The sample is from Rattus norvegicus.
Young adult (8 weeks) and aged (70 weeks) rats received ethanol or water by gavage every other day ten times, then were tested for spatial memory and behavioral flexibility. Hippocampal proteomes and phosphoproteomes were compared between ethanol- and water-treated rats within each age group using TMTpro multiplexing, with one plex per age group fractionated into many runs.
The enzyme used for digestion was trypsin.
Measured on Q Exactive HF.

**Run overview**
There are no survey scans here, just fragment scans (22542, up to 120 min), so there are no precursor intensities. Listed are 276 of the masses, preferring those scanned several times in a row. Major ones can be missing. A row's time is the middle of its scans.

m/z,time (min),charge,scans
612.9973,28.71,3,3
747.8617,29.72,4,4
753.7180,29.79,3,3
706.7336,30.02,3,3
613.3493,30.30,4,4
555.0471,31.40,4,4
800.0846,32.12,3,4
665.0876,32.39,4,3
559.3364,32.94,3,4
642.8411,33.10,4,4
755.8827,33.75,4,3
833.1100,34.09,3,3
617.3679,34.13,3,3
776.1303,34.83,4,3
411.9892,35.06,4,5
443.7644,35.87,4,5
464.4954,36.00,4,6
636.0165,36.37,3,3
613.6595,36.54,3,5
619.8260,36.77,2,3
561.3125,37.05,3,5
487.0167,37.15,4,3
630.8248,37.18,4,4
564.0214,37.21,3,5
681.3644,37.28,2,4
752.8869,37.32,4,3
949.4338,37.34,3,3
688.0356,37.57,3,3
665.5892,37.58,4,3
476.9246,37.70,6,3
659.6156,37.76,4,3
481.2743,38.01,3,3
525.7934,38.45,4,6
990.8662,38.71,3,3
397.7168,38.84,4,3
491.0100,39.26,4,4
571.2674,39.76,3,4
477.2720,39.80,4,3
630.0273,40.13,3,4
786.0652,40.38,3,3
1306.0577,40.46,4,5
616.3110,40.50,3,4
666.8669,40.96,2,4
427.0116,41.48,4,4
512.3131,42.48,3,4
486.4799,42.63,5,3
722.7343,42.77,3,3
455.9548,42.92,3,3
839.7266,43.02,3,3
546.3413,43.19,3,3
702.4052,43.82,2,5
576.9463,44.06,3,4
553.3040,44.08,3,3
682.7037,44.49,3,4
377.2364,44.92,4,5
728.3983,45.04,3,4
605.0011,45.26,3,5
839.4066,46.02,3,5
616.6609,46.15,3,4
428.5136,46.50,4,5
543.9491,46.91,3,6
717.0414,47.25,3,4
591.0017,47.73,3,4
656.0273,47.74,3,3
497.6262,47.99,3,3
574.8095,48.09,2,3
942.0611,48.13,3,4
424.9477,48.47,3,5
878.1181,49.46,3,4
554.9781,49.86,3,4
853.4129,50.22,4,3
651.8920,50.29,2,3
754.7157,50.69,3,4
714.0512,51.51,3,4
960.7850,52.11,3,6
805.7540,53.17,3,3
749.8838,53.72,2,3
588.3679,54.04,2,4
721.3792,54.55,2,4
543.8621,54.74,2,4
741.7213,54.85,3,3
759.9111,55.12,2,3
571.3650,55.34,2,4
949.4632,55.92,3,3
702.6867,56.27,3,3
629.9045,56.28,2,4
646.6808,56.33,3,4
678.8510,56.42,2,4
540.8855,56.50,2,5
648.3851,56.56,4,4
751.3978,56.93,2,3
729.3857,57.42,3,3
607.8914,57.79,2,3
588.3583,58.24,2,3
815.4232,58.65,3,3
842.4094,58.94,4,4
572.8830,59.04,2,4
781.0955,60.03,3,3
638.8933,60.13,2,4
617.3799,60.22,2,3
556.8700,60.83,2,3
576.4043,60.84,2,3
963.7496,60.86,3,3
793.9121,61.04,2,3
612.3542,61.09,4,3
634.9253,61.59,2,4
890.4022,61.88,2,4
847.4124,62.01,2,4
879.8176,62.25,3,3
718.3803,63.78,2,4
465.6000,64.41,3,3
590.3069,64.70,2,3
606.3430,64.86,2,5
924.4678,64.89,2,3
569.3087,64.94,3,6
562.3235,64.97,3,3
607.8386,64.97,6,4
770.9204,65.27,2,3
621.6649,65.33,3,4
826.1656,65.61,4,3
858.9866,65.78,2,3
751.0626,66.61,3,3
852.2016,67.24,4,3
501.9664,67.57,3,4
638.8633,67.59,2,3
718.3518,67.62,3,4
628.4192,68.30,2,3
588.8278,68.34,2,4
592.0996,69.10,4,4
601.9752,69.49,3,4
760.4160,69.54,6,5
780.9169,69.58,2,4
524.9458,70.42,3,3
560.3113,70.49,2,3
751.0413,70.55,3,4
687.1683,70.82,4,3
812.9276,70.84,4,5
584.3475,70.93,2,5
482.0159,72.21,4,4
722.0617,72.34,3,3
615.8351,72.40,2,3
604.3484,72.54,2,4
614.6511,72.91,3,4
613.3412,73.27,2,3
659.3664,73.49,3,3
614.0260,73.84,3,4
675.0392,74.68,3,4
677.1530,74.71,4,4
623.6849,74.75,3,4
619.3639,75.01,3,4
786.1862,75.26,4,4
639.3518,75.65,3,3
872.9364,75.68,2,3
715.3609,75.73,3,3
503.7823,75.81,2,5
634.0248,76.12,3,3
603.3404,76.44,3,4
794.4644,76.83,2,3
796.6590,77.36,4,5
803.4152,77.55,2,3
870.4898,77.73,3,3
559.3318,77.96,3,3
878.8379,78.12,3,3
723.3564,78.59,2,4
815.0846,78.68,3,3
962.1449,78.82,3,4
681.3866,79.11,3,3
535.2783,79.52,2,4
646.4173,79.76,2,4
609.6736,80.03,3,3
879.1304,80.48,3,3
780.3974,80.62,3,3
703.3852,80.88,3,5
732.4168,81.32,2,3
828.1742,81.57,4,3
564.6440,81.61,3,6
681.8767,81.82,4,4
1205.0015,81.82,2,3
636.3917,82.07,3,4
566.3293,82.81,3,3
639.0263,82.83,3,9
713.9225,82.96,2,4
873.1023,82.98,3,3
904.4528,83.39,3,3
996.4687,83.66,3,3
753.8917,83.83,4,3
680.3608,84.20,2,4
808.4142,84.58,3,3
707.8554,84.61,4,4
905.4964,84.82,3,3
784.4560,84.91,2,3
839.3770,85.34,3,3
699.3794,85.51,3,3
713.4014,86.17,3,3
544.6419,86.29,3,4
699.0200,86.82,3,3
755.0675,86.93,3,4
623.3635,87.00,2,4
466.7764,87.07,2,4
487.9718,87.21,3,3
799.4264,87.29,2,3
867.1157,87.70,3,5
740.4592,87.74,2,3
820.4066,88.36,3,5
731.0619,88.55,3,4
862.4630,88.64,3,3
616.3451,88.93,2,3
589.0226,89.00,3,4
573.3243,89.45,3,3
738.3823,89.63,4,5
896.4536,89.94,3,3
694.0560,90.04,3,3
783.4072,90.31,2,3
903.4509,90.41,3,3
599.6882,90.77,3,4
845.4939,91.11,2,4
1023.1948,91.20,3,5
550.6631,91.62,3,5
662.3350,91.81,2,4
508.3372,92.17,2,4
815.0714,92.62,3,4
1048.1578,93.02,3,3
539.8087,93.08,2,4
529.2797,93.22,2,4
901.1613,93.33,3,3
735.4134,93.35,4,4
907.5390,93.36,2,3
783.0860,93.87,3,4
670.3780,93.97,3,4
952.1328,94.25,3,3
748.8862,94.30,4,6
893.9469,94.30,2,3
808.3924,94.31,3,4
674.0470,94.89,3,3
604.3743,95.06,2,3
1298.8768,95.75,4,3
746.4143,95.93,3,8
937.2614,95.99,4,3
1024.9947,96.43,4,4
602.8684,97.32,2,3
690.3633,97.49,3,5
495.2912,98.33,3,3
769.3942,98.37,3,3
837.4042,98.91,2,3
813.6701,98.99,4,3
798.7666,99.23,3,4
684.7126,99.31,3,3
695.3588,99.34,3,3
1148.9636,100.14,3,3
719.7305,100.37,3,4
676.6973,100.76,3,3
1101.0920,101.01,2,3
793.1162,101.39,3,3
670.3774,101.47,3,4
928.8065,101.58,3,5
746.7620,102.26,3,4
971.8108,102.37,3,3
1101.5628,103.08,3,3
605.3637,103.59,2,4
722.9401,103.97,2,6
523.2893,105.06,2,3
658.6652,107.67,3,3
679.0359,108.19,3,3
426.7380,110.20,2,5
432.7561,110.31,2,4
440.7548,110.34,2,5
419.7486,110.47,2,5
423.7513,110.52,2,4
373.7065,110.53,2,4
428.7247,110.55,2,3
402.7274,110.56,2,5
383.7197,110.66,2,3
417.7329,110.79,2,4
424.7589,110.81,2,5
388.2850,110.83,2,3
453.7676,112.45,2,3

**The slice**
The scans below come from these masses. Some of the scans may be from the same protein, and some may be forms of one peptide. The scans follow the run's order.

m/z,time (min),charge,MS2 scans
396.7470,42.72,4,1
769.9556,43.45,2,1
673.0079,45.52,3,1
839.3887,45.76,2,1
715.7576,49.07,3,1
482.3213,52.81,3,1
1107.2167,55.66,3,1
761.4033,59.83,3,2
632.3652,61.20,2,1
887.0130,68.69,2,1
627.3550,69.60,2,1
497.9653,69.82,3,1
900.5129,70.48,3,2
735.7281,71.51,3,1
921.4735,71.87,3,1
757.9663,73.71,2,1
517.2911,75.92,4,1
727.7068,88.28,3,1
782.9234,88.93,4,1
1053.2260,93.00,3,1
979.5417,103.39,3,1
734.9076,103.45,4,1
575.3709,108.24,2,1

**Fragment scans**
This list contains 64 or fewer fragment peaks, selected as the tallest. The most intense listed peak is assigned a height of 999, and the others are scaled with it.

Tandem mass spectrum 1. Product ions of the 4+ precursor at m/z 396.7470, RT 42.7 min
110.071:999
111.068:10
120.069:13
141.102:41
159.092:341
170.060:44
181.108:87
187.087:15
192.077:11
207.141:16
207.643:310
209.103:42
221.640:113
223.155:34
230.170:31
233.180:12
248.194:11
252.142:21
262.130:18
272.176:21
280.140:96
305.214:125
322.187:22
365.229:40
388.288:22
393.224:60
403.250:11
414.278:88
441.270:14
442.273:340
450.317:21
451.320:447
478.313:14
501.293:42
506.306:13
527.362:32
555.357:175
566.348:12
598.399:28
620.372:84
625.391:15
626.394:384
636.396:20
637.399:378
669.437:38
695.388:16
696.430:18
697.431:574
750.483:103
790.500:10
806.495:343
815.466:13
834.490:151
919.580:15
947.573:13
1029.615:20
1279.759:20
Interpreted peaks: {"451.320": "y(1) +K[TMTpro]", "637.399": "y(2) +W", "750.483": "y(3) +L", "1029.615": "y(6) +AAH", "442.273": "b(1) +[TMTpro]-H", "221.640": "b(1)(2+)", "555.357": "b(2) +L", "626.394": "b(3) +A", "697.431": "b(4) +A", "834.490": "b(5) +H", "947.573": "b(6) +L", "620.372": "y(2)-NH3", "414.278": "a(1)", "527.362": "a(2)", "598.399": "a(3)", "669.437": "a(4)", "806.495": "a(5)", "919.580": "a(6)", "181.108": "AH-CO internal", "209.103": "AH internal", "280.140": "AAH internal", "322.187": "AHL internal", "393.224": "LAAH internal", "110.071": "H immonium", "159.092": "W immonium", "305.214": "tag ion"}
Possible sequences: {"[TMTpro]-HLAAHLWK[TMTpro]": "secure"}
From: FERM, ARHGEF and pleckstrin domain-containing protein 1 (Farp1, F1LYQ8)

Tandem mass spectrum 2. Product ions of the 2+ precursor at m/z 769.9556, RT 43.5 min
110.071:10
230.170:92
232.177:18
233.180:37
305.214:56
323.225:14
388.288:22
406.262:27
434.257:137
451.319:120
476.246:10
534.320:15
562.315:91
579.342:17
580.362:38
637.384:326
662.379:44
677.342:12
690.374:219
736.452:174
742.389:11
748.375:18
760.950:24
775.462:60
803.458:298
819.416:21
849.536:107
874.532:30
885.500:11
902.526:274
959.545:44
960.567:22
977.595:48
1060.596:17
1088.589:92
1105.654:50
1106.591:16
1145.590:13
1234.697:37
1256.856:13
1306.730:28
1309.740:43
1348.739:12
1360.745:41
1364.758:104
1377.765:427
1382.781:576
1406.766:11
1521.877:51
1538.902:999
Interpreted peaks: {"451.319": "y(1) +K[TMTpro]", "580.362": "y(2) +E", "637.384": "y(3) +G", "736.452": "y(4) +V", "849.536": "y(5) +L", "977.595": "y(6) +Q", "1105.654": "y(7) +Q", "434.257": "b(1) +[TMTpro]-E", "562.315": "b(2) +Q", "690.374": "b(3) +Q", "803.458": "b(4) +L", "902.526": "b(5) +V", "959.545": "b(6) +G", "1088.589": "b(7) +E", "960.567": "y(6)-NH3", "885.500": "b(5)-NH3", "406.262": "a(1)", "534.320": "a(2)", "662.379": "a(3)", "775.462": "a(4)", "874.532": "a(5)", "1060.596": "a(7)", "760.950": "p-H2O(2+)", "1538.902": "p", "305.214": "tag ion"}
Possible sequences: {"[TMTpro]-EQQLVGEK[TMTpro]": "secure"}
From: Dystroglycan 1 (Dag1, F1M8K0)

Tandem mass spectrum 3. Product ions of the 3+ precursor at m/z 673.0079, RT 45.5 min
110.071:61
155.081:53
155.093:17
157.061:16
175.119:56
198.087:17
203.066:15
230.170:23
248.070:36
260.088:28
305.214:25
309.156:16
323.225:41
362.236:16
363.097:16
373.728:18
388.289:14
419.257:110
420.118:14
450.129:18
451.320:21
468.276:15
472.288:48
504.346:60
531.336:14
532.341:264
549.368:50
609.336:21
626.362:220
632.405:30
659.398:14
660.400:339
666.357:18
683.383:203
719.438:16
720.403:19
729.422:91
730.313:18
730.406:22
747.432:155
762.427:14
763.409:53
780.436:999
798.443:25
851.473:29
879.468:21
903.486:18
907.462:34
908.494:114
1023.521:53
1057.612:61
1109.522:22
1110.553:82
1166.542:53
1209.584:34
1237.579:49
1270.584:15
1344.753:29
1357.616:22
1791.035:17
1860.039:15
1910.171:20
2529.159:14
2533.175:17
Interpreted peaks: {"175.119": "y(1) +R", "472.288": "y(4) +PSL", "626.362": "y(6) +PG", "683.383": "y(7) +G", "780.436": "y(8) +P", "851.473": "y(9) +A", "908.494": "y(10) +G", "1023.521": "y(11) +D", "1110.553": "y(12) +S", "1270.584": "y(13) +C[Carbamidomethyl]", "1357.616": "y(14) +S", "362.236": "b(1) +[TMTpro]-G", "419.257": "b(2) +G", "532.341": "b(3) +L", "660.400": "b(4) +Q", "747.432": "b(5) +S", "907.462": "b(6) +C[Carbamidomethyl]", "1109.522": "b(8) +SD", "1166.542": "b(9) +G", "1237.579": "b(10) +A", "609.336": "y(6)-NH3", "666.357": "y(7)-NH3", "762.427": "y(8)-H2O", "763.409": "y(8)-NH3", "729.422": "b(5)-H2O", "730.406": "b(5)-NH3", "504.346": "a(3)", "632.405": "a(4)", "719.438": "a(5)", "879.468": "a(6)", "1209.584": "a(10)", "155.081": "PG internal", "203.066": "SD internal", "248.070": "SC[Carbamidomethyl] internal", "260.088": "SDG internal", "309.156": "PGPG internal", "363.097": "C[Carbamidomethyl]SD internal", "420.118": "C[Carbamidomethyl]SDG internal", "450.129": "SC[Carbamidomethyl]SD internal", "305.214": "tag ion"}
Possible sequences: {"[TMTpro]-GGLQSC[Carbamidomethyl]SDGAPGPGPSLR": "secure"}
From: NHS-like 1 (Nhsl1, A0A8I6ASC1)

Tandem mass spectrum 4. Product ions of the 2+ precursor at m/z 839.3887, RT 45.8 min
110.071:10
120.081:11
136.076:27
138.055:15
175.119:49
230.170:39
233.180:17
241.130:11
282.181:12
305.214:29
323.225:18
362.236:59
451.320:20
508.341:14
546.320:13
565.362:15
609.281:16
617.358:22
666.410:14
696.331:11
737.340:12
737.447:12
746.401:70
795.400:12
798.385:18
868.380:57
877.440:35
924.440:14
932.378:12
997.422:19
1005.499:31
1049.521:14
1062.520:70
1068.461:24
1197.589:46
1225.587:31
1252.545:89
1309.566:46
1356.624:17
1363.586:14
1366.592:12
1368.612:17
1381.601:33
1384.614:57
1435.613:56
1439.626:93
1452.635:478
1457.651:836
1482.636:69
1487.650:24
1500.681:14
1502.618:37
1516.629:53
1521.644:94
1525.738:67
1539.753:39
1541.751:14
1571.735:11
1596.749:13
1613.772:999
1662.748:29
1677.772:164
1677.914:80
Interpreted peaks: {"175.119": "y(1) +R", "932.378": "y(7)", "362.236": "b(1) +[TMTpro]-G", "546.320": "b(3) +PS", "617.358": "b(4) +A", "746.401": "b(5) +E", "877.440": "b(6) +M", "1005.499": "b(7) +Q", "1062.520": "b(8) +G", "1225.587": "b(9) +Y", "1356.624": "b(10) +M", "609.281": "y(5)-CH4SO", "737.340": "y(6)-CH4SO", "868.380": "y(7)-CH4SO", "997.422": "y(8)-CH4SO", "1068.461": "y(9)-CH4SO", "1252.545": "y(11)-CH4SO", "1197.589": "a(9)", "1677.772": "p", "136.076": "Y immonium", "305.214": "tag ion"}
Possible sequences: {"[TMTpro]-GPSAEMQGYMM[Oxidation]R": "favoured", "[TMTpro]-GPSAEMQGYM[Oxidation]MR": "outside chance"}
Localization is not certain.
From: Ras/Rap GTPase-activating protein SynGAP (Syngap1, Q9QUH6)

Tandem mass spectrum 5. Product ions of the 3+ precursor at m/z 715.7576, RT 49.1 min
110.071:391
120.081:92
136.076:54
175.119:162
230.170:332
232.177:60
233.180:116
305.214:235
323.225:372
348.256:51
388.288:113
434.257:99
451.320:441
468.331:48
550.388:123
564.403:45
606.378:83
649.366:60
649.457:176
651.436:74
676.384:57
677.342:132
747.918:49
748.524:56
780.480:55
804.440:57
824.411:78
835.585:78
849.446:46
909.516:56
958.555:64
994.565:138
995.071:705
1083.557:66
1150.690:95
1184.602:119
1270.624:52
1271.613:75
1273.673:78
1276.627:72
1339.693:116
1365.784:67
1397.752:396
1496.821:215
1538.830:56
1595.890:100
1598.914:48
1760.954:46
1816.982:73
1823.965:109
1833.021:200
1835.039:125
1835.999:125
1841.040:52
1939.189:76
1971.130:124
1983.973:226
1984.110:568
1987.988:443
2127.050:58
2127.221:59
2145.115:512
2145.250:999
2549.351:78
Interpreted peaks: {"451.320": "y(1) +K[TMTpro]", "564.403": "y(2) +I", "651.436": "y(3) +S", "780.480": "y(4) +E", "909.516": "y(5) +E", "1598.914": "y(8) +EQK[TMTpro]", "434.257": "b(1) +[TMTpro]-E", "676.384": "b(3) +LE", "804.440": "b(4) +Q", "1365.784": "b(6) +K[TMTpro]E", "747.918": "b(7)(2+) +E", "2145.250": "p", "305.214": "tag ion"}
Possible sequences: {"[TMTpro]-ELEQK[TMTpro]EESIK[TMTpro]": "probable"}
From: Dystonin (Dst, A0A8I5ZQD4)

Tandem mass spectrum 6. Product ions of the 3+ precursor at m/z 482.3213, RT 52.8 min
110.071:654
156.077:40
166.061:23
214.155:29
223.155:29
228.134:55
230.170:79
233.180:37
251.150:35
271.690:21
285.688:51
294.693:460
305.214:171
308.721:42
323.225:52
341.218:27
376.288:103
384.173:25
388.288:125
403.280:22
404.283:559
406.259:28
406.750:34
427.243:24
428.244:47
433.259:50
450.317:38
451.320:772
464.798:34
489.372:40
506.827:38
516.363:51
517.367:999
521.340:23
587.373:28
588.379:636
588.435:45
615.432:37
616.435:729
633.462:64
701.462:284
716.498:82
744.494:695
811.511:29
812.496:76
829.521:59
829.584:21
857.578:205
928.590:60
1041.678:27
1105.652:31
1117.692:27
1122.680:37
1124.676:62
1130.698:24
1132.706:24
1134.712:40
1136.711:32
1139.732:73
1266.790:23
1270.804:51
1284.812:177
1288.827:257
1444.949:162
Interpreted peaks: {"451.320": "y(1) +K[TMTpro]", "588.379": "y(2) +H", "294.693": "y(2)(2+)", "701.462": "y(3) +L", "829.521": "y(4) +Q", "928.590": "y(5) +V", "464.798": "y(5)(2+)", "1041.678": "y(6) +I", "521.340": "y(6)(2+)", "404.283": "b(1) +[TMTpro]-V", "517.367": "b(2) +I", "616.435": "b(3) +V", "744.494": "b(4) +Q", "857.578": "b(5) +L", "811.511": "y(4)-H2O", "812.496": "y(4)-NH3", "406.750": "y(4)-NH3(2+)", "376.288": "a(1)", "489.372": "a(2)", "588.435": "a(3)", "716.498": "a(4)", "829.584": "a(5)", "1444.949": "p", "223.155": "LH-CO internal", "228.134": "VQ internal", "251.150": "LH internal", "341.218": "IVQ internal", "110.071": "H immonium", "305.214": "tag ion"}
Possible sequences: {"[TMTpro]-VIVQLHK[TMTpro]": "secure"}
From: Zyg-11 related, cell cycle regulator (Zer1, A0ABK0LLN4)

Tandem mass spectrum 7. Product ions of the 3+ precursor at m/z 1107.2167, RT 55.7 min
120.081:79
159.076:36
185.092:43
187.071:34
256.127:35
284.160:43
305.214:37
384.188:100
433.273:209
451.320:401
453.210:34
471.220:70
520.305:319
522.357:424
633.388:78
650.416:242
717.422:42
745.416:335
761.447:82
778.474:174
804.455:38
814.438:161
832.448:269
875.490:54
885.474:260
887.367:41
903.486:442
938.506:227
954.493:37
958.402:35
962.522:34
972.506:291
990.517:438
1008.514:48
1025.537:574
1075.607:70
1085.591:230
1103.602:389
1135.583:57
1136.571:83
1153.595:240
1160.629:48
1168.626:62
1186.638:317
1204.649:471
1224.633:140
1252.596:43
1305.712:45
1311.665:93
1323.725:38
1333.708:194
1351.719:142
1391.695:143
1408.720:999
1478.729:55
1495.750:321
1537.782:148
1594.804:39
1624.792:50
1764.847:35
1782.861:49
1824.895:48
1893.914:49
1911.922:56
Interpreted peaks: {"451.320": "y(1) +K[TMTpro]", "522.357": "y(2) +A", "650.416": "y(3) +Q", "778.474": "y(4) +Q", "938.506": "y(5) +C[Carbamidomethyl]", "1025.537": "y(6) +S", "1153.595": "y(7) +Q", "1224.633": "y(8) +A", "1311.665": "y(9) +S", "1495.750": "y(11) +SP", "1624.792": "y(12) +E", "1782.861": "y(14) +GT", "433.273": "b(1) +[TMTpro]-Q", "520.305": "b(2) +S", "745.416": "b(4) +PQ", "832.448": "b(5) +S", "903.486": "b(6) +A", "990.517": "b(7) +S", "1103.602": "b(8) +L", "1204.649": "b(9) +T", "1351.719": "b(10) +F", "1537.782": "b(12) +GE", "1594.804": "b(13) +G", "1824.895": "b(15) +TE", "1911.922": "b(16) +S", "633.388": "y(3)-NH3", "761.447": "y(4)-NH3", "1008.514": "y(6)-NH3", "1135.583": "y(7)-H2O", "1136.571": "y(7)-NH3", "1478.729": "y(11)-NH3", "1764.847": "y(14)-H2O", "814.438": "b(5)-H2O", "885.474": "b(6)-H2O", "972.506": "b(7)-H2O", "1085.591": "b(8)-H2O", "1186.638": "b(9)-H2O", "1333.708": "b(10)-H2O", "1893.914": "b(16)-H2O", "717.422": "a(4)", "804.455": "a(5)", "875.490": "a(6)", "962.522": "a(7)", "1075.607": "a(8)", "1323.725": "a(10)", "159.076": "SA internal", "185.092": "SP internal", "187.071": "GE internal", "256.127": "PSA internal", "384.188": "PQSA internal", "471.220": "PQSAS internal", "120.081": "F immonium", "305.214": "tag ion"}
Possible sequences: {"[TMTpro]-QSPQSASLTFGEGTESPSAQSC[Carbamidomethyl]QQAK[TMTpro]": "secure"}
From: FERM, ARHGEF and pleckstrin domain-containing protein 1 (Farp1, F1LYQ8)

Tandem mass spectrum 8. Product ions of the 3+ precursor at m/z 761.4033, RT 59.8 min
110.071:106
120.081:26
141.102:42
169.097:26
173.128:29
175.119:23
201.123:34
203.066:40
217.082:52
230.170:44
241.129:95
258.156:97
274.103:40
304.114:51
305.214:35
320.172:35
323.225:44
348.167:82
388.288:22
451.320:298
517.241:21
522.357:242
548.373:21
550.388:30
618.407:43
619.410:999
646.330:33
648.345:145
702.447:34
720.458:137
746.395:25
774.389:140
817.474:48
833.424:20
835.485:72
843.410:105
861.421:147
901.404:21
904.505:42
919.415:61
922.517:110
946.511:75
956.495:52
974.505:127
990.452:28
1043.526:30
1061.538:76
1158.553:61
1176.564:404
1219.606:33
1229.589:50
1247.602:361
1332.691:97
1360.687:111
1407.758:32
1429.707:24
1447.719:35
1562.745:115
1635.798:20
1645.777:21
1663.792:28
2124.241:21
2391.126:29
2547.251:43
Interpreted peaks: {"451.320": "y(1) +K[TMTpro]", "522.357": "y(2) +A", "619.410": "y(3) +P", "720.458": "y(4) +T", "835.485": "y(5) +D", "922.517": "y(6) +S", "258.156": "b(2) +TR", "646.330": "b(6)", "774.389": "b(7) +Q", "861.421": "b(8) +S", "974.505": "b(9) +L", "1061.538": "b(10) +S", "1176.564": "b(11) +D", "1247.602": "b(12) +A", "1360.687": "b(13) +L", "1447.719": "b(14) +S", "1562.745": "b(15) +D", "1663.792": "b(16) +T", "702.447": "y(4)-H2O", "817.474": "y(5)-H2O", "904.505": "y(6)-H2O", "746.395": "y(12)-NH3(2+)", "241.129": "b(2)-NH3", "843.410": "b(8)-H2O", "956.495": "b(9)-H2O", "1043.526": "b(10)-H2O", "1158.553": "b(11)-H2O", "1229.589": "b(12)-H2O", "1429.707": "b(14)-H2O", "1645.777": "b(16)-H2O", "833.424": "a(8)", "946.511": "a(9)", "1219.606": "a(12)", "1332.691": "a(13)", "1635.798": "a(16)", "141.102": "PA-CO internal", "169.097": "PA internal", "173.128": "SL-CO internal", "201.123": "SL internal", "203.066": "SD internal", "217.082": "DT internal", "274.103": "SDA internal", "304.114": "SDT internal", "517.241": "PGSFQ internal", "120.081": "F immonium", "305.214": "tag ion"}
Possible sequences: {"TRPGSFQSLSDALSDTPAK[TMTpro]": "secure"}
From: Spermatogenesis-defective protein 39 homolog (Vipas39, Q5PQN6)

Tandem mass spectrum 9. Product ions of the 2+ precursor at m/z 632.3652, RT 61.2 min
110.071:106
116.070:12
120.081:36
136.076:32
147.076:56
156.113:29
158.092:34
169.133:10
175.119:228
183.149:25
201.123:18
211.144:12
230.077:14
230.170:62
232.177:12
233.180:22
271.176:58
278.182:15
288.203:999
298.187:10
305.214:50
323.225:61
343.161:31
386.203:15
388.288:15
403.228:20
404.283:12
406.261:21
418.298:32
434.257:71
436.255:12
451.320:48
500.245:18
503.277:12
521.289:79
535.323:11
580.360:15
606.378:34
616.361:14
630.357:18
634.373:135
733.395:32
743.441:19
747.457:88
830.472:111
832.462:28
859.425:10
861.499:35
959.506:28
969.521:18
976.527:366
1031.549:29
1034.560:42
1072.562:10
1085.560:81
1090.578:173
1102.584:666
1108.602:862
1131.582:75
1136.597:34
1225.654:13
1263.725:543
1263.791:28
Interpreted peaks: {"175.119": "y(1) +R", "288.203": "y(2) +I", "403.228": "y(3) +D", "630.357": "y(5) +LN", "743.441": "y(6) +I", "830.472": "y(7) +S", "434.257": "b(1) +[TMTpro]-E", "521.289": "b(2) +S", "634.373": "b(3) +I", "747.457": "b(4) +L", "861.499": "b(5) +N", "976.527": "b(6) +D", "158.092": "y(1)-NH3", "271.176": "y(2)-NH3", "386.203": "y(3)-NH3", "500.245": "y(4)-NH3", "503.277": "b(2)-H2O", "616.361": "b(3)-H2O", "959.506": "b(6)-NH3", "406.261": "a(1)", "606.378": "a(3)", "1263.725": "p", "201.123": "SI internal", "230.077": "ND internal", "343.161": "LND internal", "305.214": "tag ion"}
Possible sequences: {"[TMTpro]-ESILNDIR": "secure"}
From: mitogen-activated protein kinase kinase kinase (Map3k5, A0A8I6AEL0)

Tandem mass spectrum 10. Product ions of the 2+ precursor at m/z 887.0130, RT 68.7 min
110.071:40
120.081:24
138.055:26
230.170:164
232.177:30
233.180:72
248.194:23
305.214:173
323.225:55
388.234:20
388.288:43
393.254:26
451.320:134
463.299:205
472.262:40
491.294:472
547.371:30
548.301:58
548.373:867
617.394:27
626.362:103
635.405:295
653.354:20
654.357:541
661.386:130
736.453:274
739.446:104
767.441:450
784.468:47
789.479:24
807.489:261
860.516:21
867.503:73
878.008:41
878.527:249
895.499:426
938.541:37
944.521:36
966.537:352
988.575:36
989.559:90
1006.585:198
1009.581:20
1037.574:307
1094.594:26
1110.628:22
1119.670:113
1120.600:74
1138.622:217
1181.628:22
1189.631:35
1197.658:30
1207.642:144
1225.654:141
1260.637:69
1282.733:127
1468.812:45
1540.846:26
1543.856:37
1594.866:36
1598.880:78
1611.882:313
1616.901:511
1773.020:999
Interpreted peaks: {"451.320": "y(1) +K[TMTpro]", "548.373": "y(2) +P", "635.405": "y(3) +S", "736.453": "y(4) +T", "807.489": "y(5) +A", "878.527": "y(6) +A", "1006.585": "y(7) +Q", "1119.670": "y(8) +I", "1282.733": "y(9) +Y", "491.294": "b(1) +[TMTpro]-W", "654.357": "b(2) +Y", "767.441": "b(3) +I", "895.499": "b(4) +Q", "966.537": "b(5) +A", "1037.574": "b(6) +A", "1138.622": "b(7) +T", "1225.654": "b(8) +S", "617.394": "y(3)-H2O", "789.479": "y(5)-H2O", "860.516": "y(6)-H2O", "988.575": "y(7)-H2O", "989.559": "y(7)-NH3", "1207.642": "b(8)-H2O", "463.299": "a(1)", "626.362": "a(2)", "739.446": "a(3)", "867.503": "a(4)", "938.541": "a(5)", "1009.581": "a(6)", "1110.628": "a(7)", "1197.658": "a(8)", "878.008": "p-H2O(2+)", "1773.020": "p", "305.214": "tag ion"}
Possible sequences: {"[TMTpro]-WYIQAATSPK[TMTpro]": "secure"}
From: Voltage-dependent calcium channel subunit alpha-2/delta-3 (Cacna2d3, Q8CFG5)

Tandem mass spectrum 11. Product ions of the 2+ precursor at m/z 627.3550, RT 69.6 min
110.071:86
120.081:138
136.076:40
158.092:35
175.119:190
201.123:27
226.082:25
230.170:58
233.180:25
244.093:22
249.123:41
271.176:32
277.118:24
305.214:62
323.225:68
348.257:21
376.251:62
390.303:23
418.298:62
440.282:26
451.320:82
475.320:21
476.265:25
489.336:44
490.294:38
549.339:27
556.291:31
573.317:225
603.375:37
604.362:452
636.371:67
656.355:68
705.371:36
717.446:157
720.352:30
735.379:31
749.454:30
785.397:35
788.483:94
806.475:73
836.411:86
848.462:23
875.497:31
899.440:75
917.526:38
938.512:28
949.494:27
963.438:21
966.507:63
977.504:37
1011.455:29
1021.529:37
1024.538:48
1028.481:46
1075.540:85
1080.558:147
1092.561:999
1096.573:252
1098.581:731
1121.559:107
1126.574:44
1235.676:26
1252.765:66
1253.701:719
Interpreted peaks: {"175.119": "y(1) +R", "705.371": "y(6)", "836.411": "y(7) +M", "418.298": "b(1) +[TMTpro]-L", "549.339": "b(2) +M", "636.371": "b(3) +S", "749.454": "b(4) +L", "806.475": "b(5) +G", "966.507": "b(6) +C[Carbamidomethyl]", "158.092": "y(1)-NH3", "271.176": "y(2)-NH3", "390.303": "a(1)", "938.512": "a(6)", "1253.701": "p", "305.214": "tag ion"}
Possible sequences: {"[TMTpro]-LMSLGC[Carbamidomethyl]IR": "probable"}
From: Dystonin (Dst, A0A8I5ZQD4)

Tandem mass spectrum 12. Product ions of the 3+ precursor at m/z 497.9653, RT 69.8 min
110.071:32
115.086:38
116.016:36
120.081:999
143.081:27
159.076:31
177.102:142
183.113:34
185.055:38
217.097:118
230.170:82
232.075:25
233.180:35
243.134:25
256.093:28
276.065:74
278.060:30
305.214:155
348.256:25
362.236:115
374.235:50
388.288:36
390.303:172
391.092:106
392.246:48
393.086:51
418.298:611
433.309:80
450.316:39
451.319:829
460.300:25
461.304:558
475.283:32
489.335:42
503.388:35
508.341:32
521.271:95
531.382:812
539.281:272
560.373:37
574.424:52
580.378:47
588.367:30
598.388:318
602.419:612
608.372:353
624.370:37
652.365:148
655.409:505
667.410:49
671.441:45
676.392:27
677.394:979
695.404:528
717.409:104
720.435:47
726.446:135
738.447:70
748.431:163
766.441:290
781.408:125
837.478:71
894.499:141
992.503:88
Interpreted peaks: {"451.319": "y(1) +K[TMTpro]", "598.388": "y(2) +F", "655.409": "y(3) +G", "726.446": "y(4) +A", "362.236": "b(1) +[TMTpro]-G", "461.304": "b(2) +V", "608.372": "b(3) +F", "695.404": "b(4) +S", "766.441": "b(5) +A", "837.478": "b(6) +A", "894.499": "b(7) +G", "677.394": "b(4)-H2O", "748.431": "b(5)-H2O", "433.309": "a(2)", "580.378": "a(3)", "667.410": "a(4)", "738.447": "a(5)", "115.086": "AA-CO internal", "143.081": "AA internal", "159.076": "SA internal", "120.081": "F immonium", "305.214": "tag ion"}
Possible sequences: {"[TMTpro]-GVFSAAGFK[TMTpro]": "secure"}
From: Aspartate aminotransferase, cytoplasmic (Got1, P13221)

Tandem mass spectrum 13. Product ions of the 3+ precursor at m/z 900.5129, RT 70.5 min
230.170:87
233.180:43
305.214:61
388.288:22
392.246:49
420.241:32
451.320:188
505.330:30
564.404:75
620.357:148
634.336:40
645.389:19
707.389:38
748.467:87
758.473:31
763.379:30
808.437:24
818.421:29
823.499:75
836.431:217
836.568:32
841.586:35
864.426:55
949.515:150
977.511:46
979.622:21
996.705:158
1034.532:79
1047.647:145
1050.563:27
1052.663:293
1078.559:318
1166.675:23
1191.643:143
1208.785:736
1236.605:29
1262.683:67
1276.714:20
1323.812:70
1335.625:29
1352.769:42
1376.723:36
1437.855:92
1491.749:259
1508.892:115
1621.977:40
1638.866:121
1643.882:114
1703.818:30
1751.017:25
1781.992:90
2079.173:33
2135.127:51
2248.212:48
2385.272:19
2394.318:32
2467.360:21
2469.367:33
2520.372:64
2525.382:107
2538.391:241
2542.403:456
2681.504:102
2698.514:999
Interpreted peaks: {"451.320": "y(1) +K[TMTpro]", "564.404": "y(2) +I", "996.705": "y(3) +K[TMTpro]", "1208.785": "y(5) +PD", "1323.812": "y(6) +D", "1437.855": "y(7) +N", "1508.892": "y(8) +A", "1621.977": "y(9) +I", "1751.017": "y(10) +E", "392.246": "b(1) +[TMTpro]-S", "505.330": "b(2) +L", "620.357": "b(3) +D", "707.389": "b(4) +S", "836.431": "b(5) +E", "949.515": "b(6) +L", "1078.559": "b(7) +E", "1191.643": "b(8) +I", "1262.683": "b(9) +A", "1376.723": "b(10) +N", "1491.749": "b(11) +D", "1703.818": "b(13) +PD", "818.421": "b(5)-H2O", "808.437": "a(5)", "1050.563": "a(7)", "645.389": "PDK[TMTpro] internal", "758.473": "PDK[TMTpro]I internal", "305.214": "tag ion"}
Possible sequences: {"[TMTpro]-SLDSELEIANDPDK[TMTpro]IK[TMTpro]": "secure"}
From: Dystonin (Dst, A0A8I5ZQD4)

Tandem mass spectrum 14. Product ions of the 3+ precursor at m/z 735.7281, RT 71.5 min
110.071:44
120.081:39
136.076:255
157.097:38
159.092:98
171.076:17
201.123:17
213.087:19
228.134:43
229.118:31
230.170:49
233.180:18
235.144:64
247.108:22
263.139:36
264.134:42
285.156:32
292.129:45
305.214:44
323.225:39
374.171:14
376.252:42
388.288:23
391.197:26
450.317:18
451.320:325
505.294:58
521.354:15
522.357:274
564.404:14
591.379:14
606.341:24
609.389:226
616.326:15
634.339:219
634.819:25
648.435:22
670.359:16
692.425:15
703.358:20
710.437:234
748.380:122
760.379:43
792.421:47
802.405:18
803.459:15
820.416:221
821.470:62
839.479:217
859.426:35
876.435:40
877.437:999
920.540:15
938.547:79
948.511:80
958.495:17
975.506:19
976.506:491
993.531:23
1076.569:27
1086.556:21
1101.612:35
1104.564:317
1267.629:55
Interpreted peaks: {"451.320": "y(1) +K[TMTpro]", "522.357": "y(2) +A", "609.389": "y(3) +S", "710.437": "y(4) +T", "839.479": "y(5) +E", "938.547": "y(6) +V", "1101.612": "y(7) +Y", "376.252": "b(1) +[TMTpro]-A", "505.294": "b(2) +E", "634.339": "b(3) +E", "820.416": "b(4) +W", "877.437": "b(5) +G", "976.506": "b(6) +V", "1104.564": "b(7) +Q", "1267.629": "b(8) +Y", "591.379": "y(3)-H2O", "692.425": "y(4)-H2O", "821.470": "y(5)-H2O", "920.540": "y(6)-H2O", "616.326": "b(3)-H2O", "802.405": "b(4)-H2O", "859.426": "b(5)-H2O", "958.495": "b(6)-H2O", "1086.556": "b(7)-H2O", "606.341": "a(3)", "792.421": "a(4)", "948.511": "a(6)", "1076.569": "a(7)", "157.097": "GV internal", "201.123": "VE-CO internal", "228.134": "VQ internal", "229.118": "VE internal", "235.144": "YV-CO internal", "263.139": "YV internal", "264.134": "QY-CO internal", "285.156": "GVQ internal", "292.129": "QY internal", "391.197": "VQY internal", "136.076": "Y immonium", "159.092": "W immonium", "305.214": "tag ion"}
Possible sequences: {"[TMTpro]-AEEWGVQYVETSAK[TMTpro]": "secure"}
From: Ras-related protein Ral-B (Ralb, P36860)

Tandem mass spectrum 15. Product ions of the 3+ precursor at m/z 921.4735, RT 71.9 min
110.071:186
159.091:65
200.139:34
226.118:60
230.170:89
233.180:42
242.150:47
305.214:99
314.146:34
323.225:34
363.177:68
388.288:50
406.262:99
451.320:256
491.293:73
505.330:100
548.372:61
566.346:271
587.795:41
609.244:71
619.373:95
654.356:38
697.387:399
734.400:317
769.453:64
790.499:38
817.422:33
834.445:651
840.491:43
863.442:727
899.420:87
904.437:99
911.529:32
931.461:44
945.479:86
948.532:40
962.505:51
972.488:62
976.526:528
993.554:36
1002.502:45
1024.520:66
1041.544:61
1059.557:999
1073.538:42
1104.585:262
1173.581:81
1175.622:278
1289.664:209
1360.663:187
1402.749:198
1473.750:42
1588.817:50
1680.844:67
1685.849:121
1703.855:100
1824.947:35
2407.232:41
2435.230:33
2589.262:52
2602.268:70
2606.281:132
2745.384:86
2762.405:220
Interpreted peaks: {"451.320": "y(1) +K[TMTpro]", "566.346": "y(2) +D", "697.387": "y(3) +M", "834.445": "y(4) +H", "962.505": "y(5) +Q", "1059.557": "y(6) +P", "587.795": "y(7)(2+) +D", "1360.663": "y(8) +W", "1473.750": "y(9) +I", "406.262": "b(1) +[TMTpro]-T", "505.330": "b(2) +V", "619.373": "b(3) +N", "734.400": "b(4) +D", "863.442": "b(5) +E", "976.526": "b(6) +L", "1104.585": "b(7) +Q", "1175.622": "b(8) +A", "1289.664": "b(9) +N", "1402.749": "b(10) +I", "1588.817": "b(11) +W", "1703.855": "b(12) +D", "817.422": "y(4)-NH3", "945.479": "y(5)-NH3", "1041.544": "y(6)-H2O", "1685.849": "b(12)-H2O", "1024.520": "b(15)-H2O(2+)", "948.532": "a(6)", "2762.405": "p", "226.118": "PQ internal", "242.150": "LQ internal", "314.146": "QAN internal", "363.177": "PQH internal", "609.244": "PQHMD internal", "110.071": "H immonium", "159.091": "W immonium", "305.214": "tag ion"}
Possible sequences: {"[TMTpro]-TVNDELQANIWDPQHMDK[TMTpro]": "secure"}
From: EFR3 homolog B (Efr3b, A0A8I5ZM57)

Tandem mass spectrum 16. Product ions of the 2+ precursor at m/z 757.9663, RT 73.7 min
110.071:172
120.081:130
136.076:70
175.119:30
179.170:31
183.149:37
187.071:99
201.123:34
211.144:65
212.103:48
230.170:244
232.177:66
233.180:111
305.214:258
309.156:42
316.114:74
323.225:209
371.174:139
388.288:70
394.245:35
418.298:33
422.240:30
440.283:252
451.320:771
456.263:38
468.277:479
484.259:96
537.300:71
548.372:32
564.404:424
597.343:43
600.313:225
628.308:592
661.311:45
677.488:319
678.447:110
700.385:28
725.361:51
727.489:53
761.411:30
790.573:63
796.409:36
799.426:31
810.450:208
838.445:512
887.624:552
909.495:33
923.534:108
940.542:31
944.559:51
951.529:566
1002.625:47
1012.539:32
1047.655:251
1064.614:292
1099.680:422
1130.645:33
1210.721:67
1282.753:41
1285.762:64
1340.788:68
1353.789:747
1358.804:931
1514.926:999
Interpreted peaks: {"451.320": "y(1) +K[TMTpro]", "564.404": "y(2) +I", "677.488": "y(3) +L", "790.573": "y(4) +L", "887.624": "y(5) +P", "1047.655": "y(6) +C[Carbamidomethyl]", "468.277": "b(1) +[TMTpro]-Y", "628.308": "b(2) +C[Carbamidomethyl]", "725.361": "b(3) +P", "838.445": "b(4) +L", "951.529": "b(5) +L", "1064.614": "b(6) +I", "440.283": "a(1)", "600.313": "a(2)", "810.450": "a(4)", "923.534": "a(5)", "1514.926": "p", "183.149": "PL-CO internal", "211.144": "PL internal", "371.174": "C[Carbamidomethyl]PL internal", "484.259": "C[Carbamidomethyl]PLL internal", "136.076": "Y immonium", "305.214": "tag ion"}
Possible sequences: {"[TMTpro]-YC[Carbamidomethyl]PLLIK[TMTpro]": "probable", "[TMTpro]-YC[Carbamidomethyl]PLLLK[TMTpro]": "outside chance"}
Leucine and isoleucine cannot be told apart here.
From: Zyg-11 related, cell cycle regulator (Zer1, A0ABK0LLN4)

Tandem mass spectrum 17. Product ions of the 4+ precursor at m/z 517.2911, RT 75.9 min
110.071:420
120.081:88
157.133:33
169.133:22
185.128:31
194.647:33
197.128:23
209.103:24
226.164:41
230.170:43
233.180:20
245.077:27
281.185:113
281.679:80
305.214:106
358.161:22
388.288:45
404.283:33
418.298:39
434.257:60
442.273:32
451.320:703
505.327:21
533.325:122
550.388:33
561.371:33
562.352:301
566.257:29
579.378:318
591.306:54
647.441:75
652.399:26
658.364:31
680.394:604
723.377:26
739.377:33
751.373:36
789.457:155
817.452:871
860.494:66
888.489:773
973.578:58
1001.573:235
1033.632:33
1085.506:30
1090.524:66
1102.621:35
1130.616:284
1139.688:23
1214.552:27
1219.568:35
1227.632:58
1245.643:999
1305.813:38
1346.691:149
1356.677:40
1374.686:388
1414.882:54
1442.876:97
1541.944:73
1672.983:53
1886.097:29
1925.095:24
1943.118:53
Interpreted peaks: {"451.320": "y(1) +K[TMTpro]", "226.164": "y(1)(2+)", "579.378": "y(2) +Q", "434.257": "b(1) +[TMTpro]-E", "533.325": "b(2) +V", "680.394": "b(3) +F", "817.452": "b(4) +H", "888.489": "b(5) +A", "1001.573": "b(6) +L", "1130.616": "b(7) +E", "1245.643": "b(8) +D", "1374.686": "b(9) +E", "561.371": "y(2)-H2O", "562.352": "y(2)-NH3", "281.679": "y(2)-NH3(2+)", "1227.632": "b(8)-H2O", "1356.677": "b(9)-H2O", "505.327": "a(2)", "652.399": "a(3)", "789.457": "a(4)", "860.494": "a(5)", "973.578": "a(6)", "1102.621": "a(7)", "1346.691": "a(9)", "157.133": "AL-CO internal", "185.128": "AL internal", "209.103": "HA internal", "245.077": "ED internal", "358.161": "LED internal", "110.071": "H immonium", "120.081": "F immonium", "305.214": "tag ion"}
Possible sequences: {"[TMTpro]-EVFHALEDELQK[TMTpro]": "secure"}
From: Dystonin (Dst, A0A8I5ZQD4)

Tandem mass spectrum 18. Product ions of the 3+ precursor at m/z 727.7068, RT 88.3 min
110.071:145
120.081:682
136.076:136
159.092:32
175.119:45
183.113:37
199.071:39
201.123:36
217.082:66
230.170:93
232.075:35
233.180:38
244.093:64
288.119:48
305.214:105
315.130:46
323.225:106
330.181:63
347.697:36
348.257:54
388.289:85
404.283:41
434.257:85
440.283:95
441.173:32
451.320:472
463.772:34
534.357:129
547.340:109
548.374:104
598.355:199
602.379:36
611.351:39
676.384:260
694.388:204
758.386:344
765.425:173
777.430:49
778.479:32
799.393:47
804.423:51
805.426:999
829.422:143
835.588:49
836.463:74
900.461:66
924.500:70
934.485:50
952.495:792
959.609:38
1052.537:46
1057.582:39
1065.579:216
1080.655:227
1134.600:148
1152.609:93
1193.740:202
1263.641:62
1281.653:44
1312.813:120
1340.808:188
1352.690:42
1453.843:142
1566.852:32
Interpreted peaks: {"451.320": "y(1) +K[TMTpro]", "598.355": "y(2) +M[Oxidation]", "758.386": "y(3) +C[Carbamidomethyl]", "829.422": "y(4) +A", "900.461": "y(5) +A", "434.257": "b(1) +[TMTpro]-E", "547.340": "b(2) +I", "676.384": "b(3) +E", "805.426": "b(4) +E", "952.495": "b(5) +F", "1065.579": "b(6) +L", "1152.609": "b(7) +S", "1281.653": "b(8) +E", "1352.690": "b(9) +A", "534.357": "y(2)-CH4SO", "694.388": "y(3)-CH4SO", "765.425": "y(4)-CH4SO", "836.463": "y(5)-CH4SO", "1052.537": "y(7)-CH4SO", "934.485": "b(5)-H2O", "1134.600": "b(7)-H2O", "1263.641": "b(8)-H2O", "777.430": "a(4)", "924.500": "a(5)", "183.113": "LS-H2O internal", "199.071": "SE-H2O internal", "201.123": "LS internal", "217.082": "SE internal", "232.075": "AC[Carbamidomethyl] internal", "288.119": "SEA internal", "120.081": "F immonium", "305.214": "tag ion"}
Possible sequences: {"[TMTpro]-EIEEFLSEAAC[Carbamidomethyl]M[Oxidation]K[TMTpro]": "secure"}
From: Tyrosine-protein kinase Mer (Mertk, P57097)

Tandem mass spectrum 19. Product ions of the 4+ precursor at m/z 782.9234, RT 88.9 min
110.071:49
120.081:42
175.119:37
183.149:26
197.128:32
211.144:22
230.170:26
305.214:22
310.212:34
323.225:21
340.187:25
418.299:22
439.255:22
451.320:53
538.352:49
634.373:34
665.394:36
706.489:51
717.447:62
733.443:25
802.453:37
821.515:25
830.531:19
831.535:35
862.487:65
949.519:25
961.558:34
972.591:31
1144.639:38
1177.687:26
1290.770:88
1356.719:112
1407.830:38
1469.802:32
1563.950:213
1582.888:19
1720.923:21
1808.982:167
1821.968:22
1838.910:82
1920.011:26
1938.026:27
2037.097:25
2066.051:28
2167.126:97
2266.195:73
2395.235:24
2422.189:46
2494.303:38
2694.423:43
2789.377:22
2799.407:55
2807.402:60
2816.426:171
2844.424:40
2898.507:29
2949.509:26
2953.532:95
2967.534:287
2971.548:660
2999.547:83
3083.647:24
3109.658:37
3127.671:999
Interpreted peaks: none made
Possible sequences: no reliable match

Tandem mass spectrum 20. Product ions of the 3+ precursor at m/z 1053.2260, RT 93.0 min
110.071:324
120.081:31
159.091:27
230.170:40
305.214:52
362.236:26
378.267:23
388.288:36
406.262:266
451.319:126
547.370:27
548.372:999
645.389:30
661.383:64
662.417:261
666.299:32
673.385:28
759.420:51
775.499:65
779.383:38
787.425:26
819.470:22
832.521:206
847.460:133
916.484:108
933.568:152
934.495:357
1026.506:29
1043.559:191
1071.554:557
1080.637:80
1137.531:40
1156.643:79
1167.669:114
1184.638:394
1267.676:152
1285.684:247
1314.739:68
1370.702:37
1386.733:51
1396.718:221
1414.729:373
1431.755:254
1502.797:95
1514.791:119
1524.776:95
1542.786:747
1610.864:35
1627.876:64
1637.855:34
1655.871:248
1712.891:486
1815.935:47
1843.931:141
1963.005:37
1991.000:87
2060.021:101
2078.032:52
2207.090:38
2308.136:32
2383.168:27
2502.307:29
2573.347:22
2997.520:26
Interpreted peaks: {"451.319": "y(1) +K[TMTpro]", "548.372": "y(2) +P", "662.417": "y(3) +N", "775.499": "y(4) +L", "832.521": "y(5) +G", "933.568": "y(6) +T", "1080.637": "y(7) +F", "1167.669": "y(8) +S", "1314.739": "y(9) +F", "1502.797": "y(11) +GM", "406.262": "b(1) +[TMTpro]-T", "661.383": "b(4) +PGT", "847.460": "b(5) +W", "934.495": "b(6) +S", "1071.554": "b(7) +H", "1184.638": "b(8) +I", "1285.684": "b(9) +T", "1414.729": "b(10) +E", "1542.786": "b(11) +Q", "1655.871": "b(12) +I", "1712.891": "b(13) +G", "1843.931": "b(14) +M", "1991.000": "b(15) +F", "2078.032": "b(16) +S", "2383.168": "b(19) +FTG", "645.389": "y(3)-NH3", "916.484": "b(6)-H2O", "1267.676": "b(9)-H2O", "1396.718": "b(10)-H2O", "1524.776": "b(11)-H2O", "1637.855": "b(12)-H2O", "2060.021": "b(16)-H2O", "2207.090": "b(17)-H2O", "2308.136": "b(18)-H2O", "378.267": "a(1)", "819.470": "a(5)", "1043.559": "a(7)", "1156.643": "a(8)", "1386.733": "a(10)", "1514.791": "a(11)", "1627.876": "a(12)", "1815.935": "a(14)", "1963.005": "a(15)", "666.299": "PGTWSH internal", "110.071": "H immonium", "120.081": "F immonium", "159.091": "W immonium", "305.214": "tag ion"}
Possible sequences: {"[TMTpro]-TPGTWSHITEQIGMFSFTGLNPK[TMTpro]": "secure"}
From: Aspartate aminotransferase, cytoplasmic (Got1, P13221)

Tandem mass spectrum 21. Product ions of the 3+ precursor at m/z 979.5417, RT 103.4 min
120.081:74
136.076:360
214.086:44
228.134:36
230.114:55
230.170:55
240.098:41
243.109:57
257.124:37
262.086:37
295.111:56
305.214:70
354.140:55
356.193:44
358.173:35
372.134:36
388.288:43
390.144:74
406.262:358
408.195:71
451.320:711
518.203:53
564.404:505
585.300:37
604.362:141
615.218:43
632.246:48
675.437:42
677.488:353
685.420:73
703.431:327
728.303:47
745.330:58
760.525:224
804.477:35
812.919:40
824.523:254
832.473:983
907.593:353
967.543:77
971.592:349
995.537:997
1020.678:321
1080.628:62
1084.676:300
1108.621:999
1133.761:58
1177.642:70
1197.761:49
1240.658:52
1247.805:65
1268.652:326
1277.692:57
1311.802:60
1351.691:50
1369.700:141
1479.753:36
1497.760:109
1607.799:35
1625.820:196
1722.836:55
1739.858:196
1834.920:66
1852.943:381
Interpreted peaks: {"451.320": "y(1) +K[TMTpro]", "564.404": "y(2) +L", "677.488": "y(3) +L", "824.523": "y(4) +M[Oxidation]", "971.592": "y(5) +F", "1084.676": "y(6) +L", "1197.761": "y(7) +I", "1311.802": "y(8) +N", "406.262": "b(1) +[TMTpro]-T", "604.362": "b(3) +PT", "703.431": "b(4) +V", "832.473": "b(5) +E", "995.537": "b(6) +Y", "1108.621": "b(7) +I", "1268.652": "b(8) +C[Carbamidomethyl]", "1369.700": "b(9) +T", "1497.760": "b(10) +Q", "1625.820": "b(11) +Q", "1739.858": "b(12) +N", "1852.943": "b(13) +I", "760.525": "y(4)-CH4SO", "907.593": "y(5)-CH4SO", "1020.678": "y(6)-CH4SO", "1133.761": "y(7)-CH4SO", "1247.805": "y(8)-CH4SO", "685.420": "b(4)-H2O", "1351.691": "b(9)-H2O", "1479.753": "b(10)-H2O", "1607.799": "b(11)-H2O", "1722.836": "b(12)-NH3", "1834.920": "b(13)-H2O", "675.437": "a(4)", "804.477": "a(5)", "967.543": "a(6)", "1080.628": "a(7)", "1240.658": "a(8)", "228.134": "NI internal", "230.114": "TQ internal", "243.109": "QN internal", "257.124": "QQ internal", "262.086": "C[Carbamidomethyl]T internal", "295.111": "FM[Oxidation] internal", "356.193": "QNI internal", "358.173": "TQQ internal", "372.134": "C[Carbamidomethyl]TQ-H2O internal", "390.144": "C[Carbamidomethyl]TQ internal", "408.195": "LFM[Oxidation] internal", "518.203": "C[Carbamidomethyl]TQQ internal", "120.081": "F immonium", "136.076": "Y immonium", "305.214": "tag ion"}
Possible sequences: {"[TMTpro]-TPTVEYIC[Carbamidomethyl]TQQNILFM[Oxidation]LLK[TMTpro]": "secure"}
From: Calcium binding protein 39 (Cab39, D3ZJ77)

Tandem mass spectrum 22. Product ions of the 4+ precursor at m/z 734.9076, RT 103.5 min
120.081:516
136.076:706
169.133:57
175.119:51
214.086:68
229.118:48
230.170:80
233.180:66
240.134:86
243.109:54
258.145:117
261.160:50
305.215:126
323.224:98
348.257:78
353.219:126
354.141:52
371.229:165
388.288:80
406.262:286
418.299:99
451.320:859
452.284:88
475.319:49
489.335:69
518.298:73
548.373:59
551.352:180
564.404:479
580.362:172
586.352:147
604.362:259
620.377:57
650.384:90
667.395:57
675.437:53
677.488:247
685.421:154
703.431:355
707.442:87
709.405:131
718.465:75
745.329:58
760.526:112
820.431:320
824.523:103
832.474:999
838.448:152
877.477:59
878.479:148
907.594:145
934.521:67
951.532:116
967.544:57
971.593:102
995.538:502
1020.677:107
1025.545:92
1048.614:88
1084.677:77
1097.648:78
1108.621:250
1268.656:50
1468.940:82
Same neutral mass as scan 21, in a different charge state and at about the same time. Shared peaks include scan 21's b(7), b(8), y(1), y(2), y(3), y(4), y(5) and y(6).
Interpreted peaks: {"451.320": "y(1) +K[TMTpro]", "564.404": "y(2) +L", "677.488": "y(3) +L", "824.523": "y(4) +M[Oxidation]", "971.593": "y(5) +F", "1084.677": "y(6) +L", "406.262": "b(1) +[TMTpro]-T", "604.362": "b(3) +PT", "703.431": "b(4) +V", "832.474": "b(5) +E", "995.538": "b(6) +Y", "1108.621": "b(7) +I", "1268.656": "b(8) +C[Carbamidomethyl]", "760.526": "y(4)-CH4SO", "907.594": "y(5)-CH4SO", "1020.677": "y(6)-CH4SO", "586.352": "b(3)-H2O", "685.421": "b(4)-H2O", "475.319": "a(2)", "675.437": "a(4)", "967.544": "a(6)", "229.118": "VE internal", "243.109": "QN internal", "261.160": "LF internal", "120.081": "F immonium", "136.076": "Y immonium", "305.215": "tag ion"}
Possible sequences: {"[TMTpro]-TPTVEYIC[Carbamidomethyl]TQQNILFM[Oxidation]LLK[TMTpro]": "secure"}
From: Calcium binding protein 39 (Cab39, D3ZJ77)

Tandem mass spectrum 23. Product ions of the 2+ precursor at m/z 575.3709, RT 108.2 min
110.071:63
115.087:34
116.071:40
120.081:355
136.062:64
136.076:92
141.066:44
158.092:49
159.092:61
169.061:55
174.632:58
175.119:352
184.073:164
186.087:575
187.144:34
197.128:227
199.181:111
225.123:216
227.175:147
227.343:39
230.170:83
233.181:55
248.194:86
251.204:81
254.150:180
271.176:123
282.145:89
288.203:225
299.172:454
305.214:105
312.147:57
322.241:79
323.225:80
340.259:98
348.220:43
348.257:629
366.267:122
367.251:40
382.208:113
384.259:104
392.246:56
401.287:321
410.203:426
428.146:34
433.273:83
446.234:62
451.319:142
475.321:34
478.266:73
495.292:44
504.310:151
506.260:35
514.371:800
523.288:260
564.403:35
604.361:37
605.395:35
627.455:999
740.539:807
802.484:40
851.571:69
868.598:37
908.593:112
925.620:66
Interpreted peaks: none made
Possible sequences: unknown

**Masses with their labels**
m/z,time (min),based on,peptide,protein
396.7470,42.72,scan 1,[TMTpro]-HLAAHLWK[TMTpro],Farp1
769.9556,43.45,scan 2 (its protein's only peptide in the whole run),[TMTpro]-EQQLVGEK[TMTpro],Dag1 (rests on one peptide)
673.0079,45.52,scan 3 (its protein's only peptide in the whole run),[TMTpro]-GGLQSC[Carbamidomethyl]SDGAPGPGPSLR,Nhsl1 (rests on one peptide)
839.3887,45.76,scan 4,[TMTpro]-GPSAEMQGYMM[Oxidation]R (site uncertain),Syngap1
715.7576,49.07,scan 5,[TMTpro]-ELEQK[TMTpro]EESIK[TMTpro],Dst
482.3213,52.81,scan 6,[TMTpro]-VIVQLHK[TMTpro],Zer1
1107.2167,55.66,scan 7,[TMTpro]-QSPQSASLTFGEGTESPSAQSC[Carbamidomethyl]QQAK[TMTpro],Farp1
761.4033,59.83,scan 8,TRPGSFQSLSDALSDTPAK[TMTpro],Vipas39
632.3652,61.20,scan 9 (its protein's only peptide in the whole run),[TMTpro]-ESILNDIR,Map3k5 (rests on one peptide)
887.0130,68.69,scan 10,[TMTpro]-WYIQAATSPK[TMTpro],Cacna2d3
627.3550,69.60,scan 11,[TMTpro]-LMSLGC[Carbamidomethyl]IR,Dst
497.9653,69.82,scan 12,[TMTpro]-GVFSAAGFK[TMTpro],Got1
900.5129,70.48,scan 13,[TMTpro]-SLDSELEIANDPDK[TMTpro]IK[TMTpro],Dst
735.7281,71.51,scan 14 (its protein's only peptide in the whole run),[TMTpro]-AEEWGVQYVETSAK[TMTpro],Ralb (rests on one peptide)
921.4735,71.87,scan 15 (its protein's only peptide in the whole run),[TMTpro]-TVNDELQANIWDPQHMDK[TMTpro],Efr3b (rests on one peptide)
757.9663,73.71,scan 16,[TMTpro]-YC[Carbamidomethyl]PLLIK[TMTpro],Zer1
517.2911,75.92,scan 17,[TMTpro]-EVFHALEDELQK[TMTpro],Dst
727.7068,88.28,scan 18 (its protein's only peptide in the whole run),[TMTpro]-EIEEFLSEAAC[Carbamidomethyl]M[Oxidation]K[TMTpro],Mertk (rests on one peptide)
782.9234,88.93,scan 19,unknown,-
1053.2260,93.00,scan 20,[TMTpro]-TPGTWSHITEQIGMFSFTGLNPK[TMTpro],Got1
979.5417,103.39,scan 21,[TMTpro]-TPTVEYIC[Carbamidomethyl]TQQNILFM[Oxidation]LLK[TMTpro],Cab39
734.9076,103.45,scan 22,[TMTpro]-TPTVEYIC[Carbamidomethyl]TQQNILFM[Oxidation]LLK[TMTpro],Cab39
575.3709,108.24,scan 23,unknown,-

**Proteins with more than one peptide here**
- Scans 1 and 7: 2 peptides of FERM, ARHGEF and pleckstrin domain-containing protein 1 (Farp1, F1LYQ8). These scans cover residues 388-413 and 640-647 of its 1049 residues.
- Scans 5, 11, 13 and 17: 4 peptides of Dystonin (Dst, A0A8I5ZQD4). These scans cover residues 925-934, 1404-1415, 5944-5951 and 6819-6834 of its 7701 residues.
- Scans 6 and 16: 2 peptides of Zyg-11 related, cell cycle regulator (Zer1, A0ABK0LLN4). These scans cover residues 348-354 and 824-830 of its 873 residues.
- Scans 12 and 20: 2 peptides of Aspartate aminotransferase, cytoplasmic (Got1, P13221). These scans cover residues 146-154 and 347-369 of its 413 residues.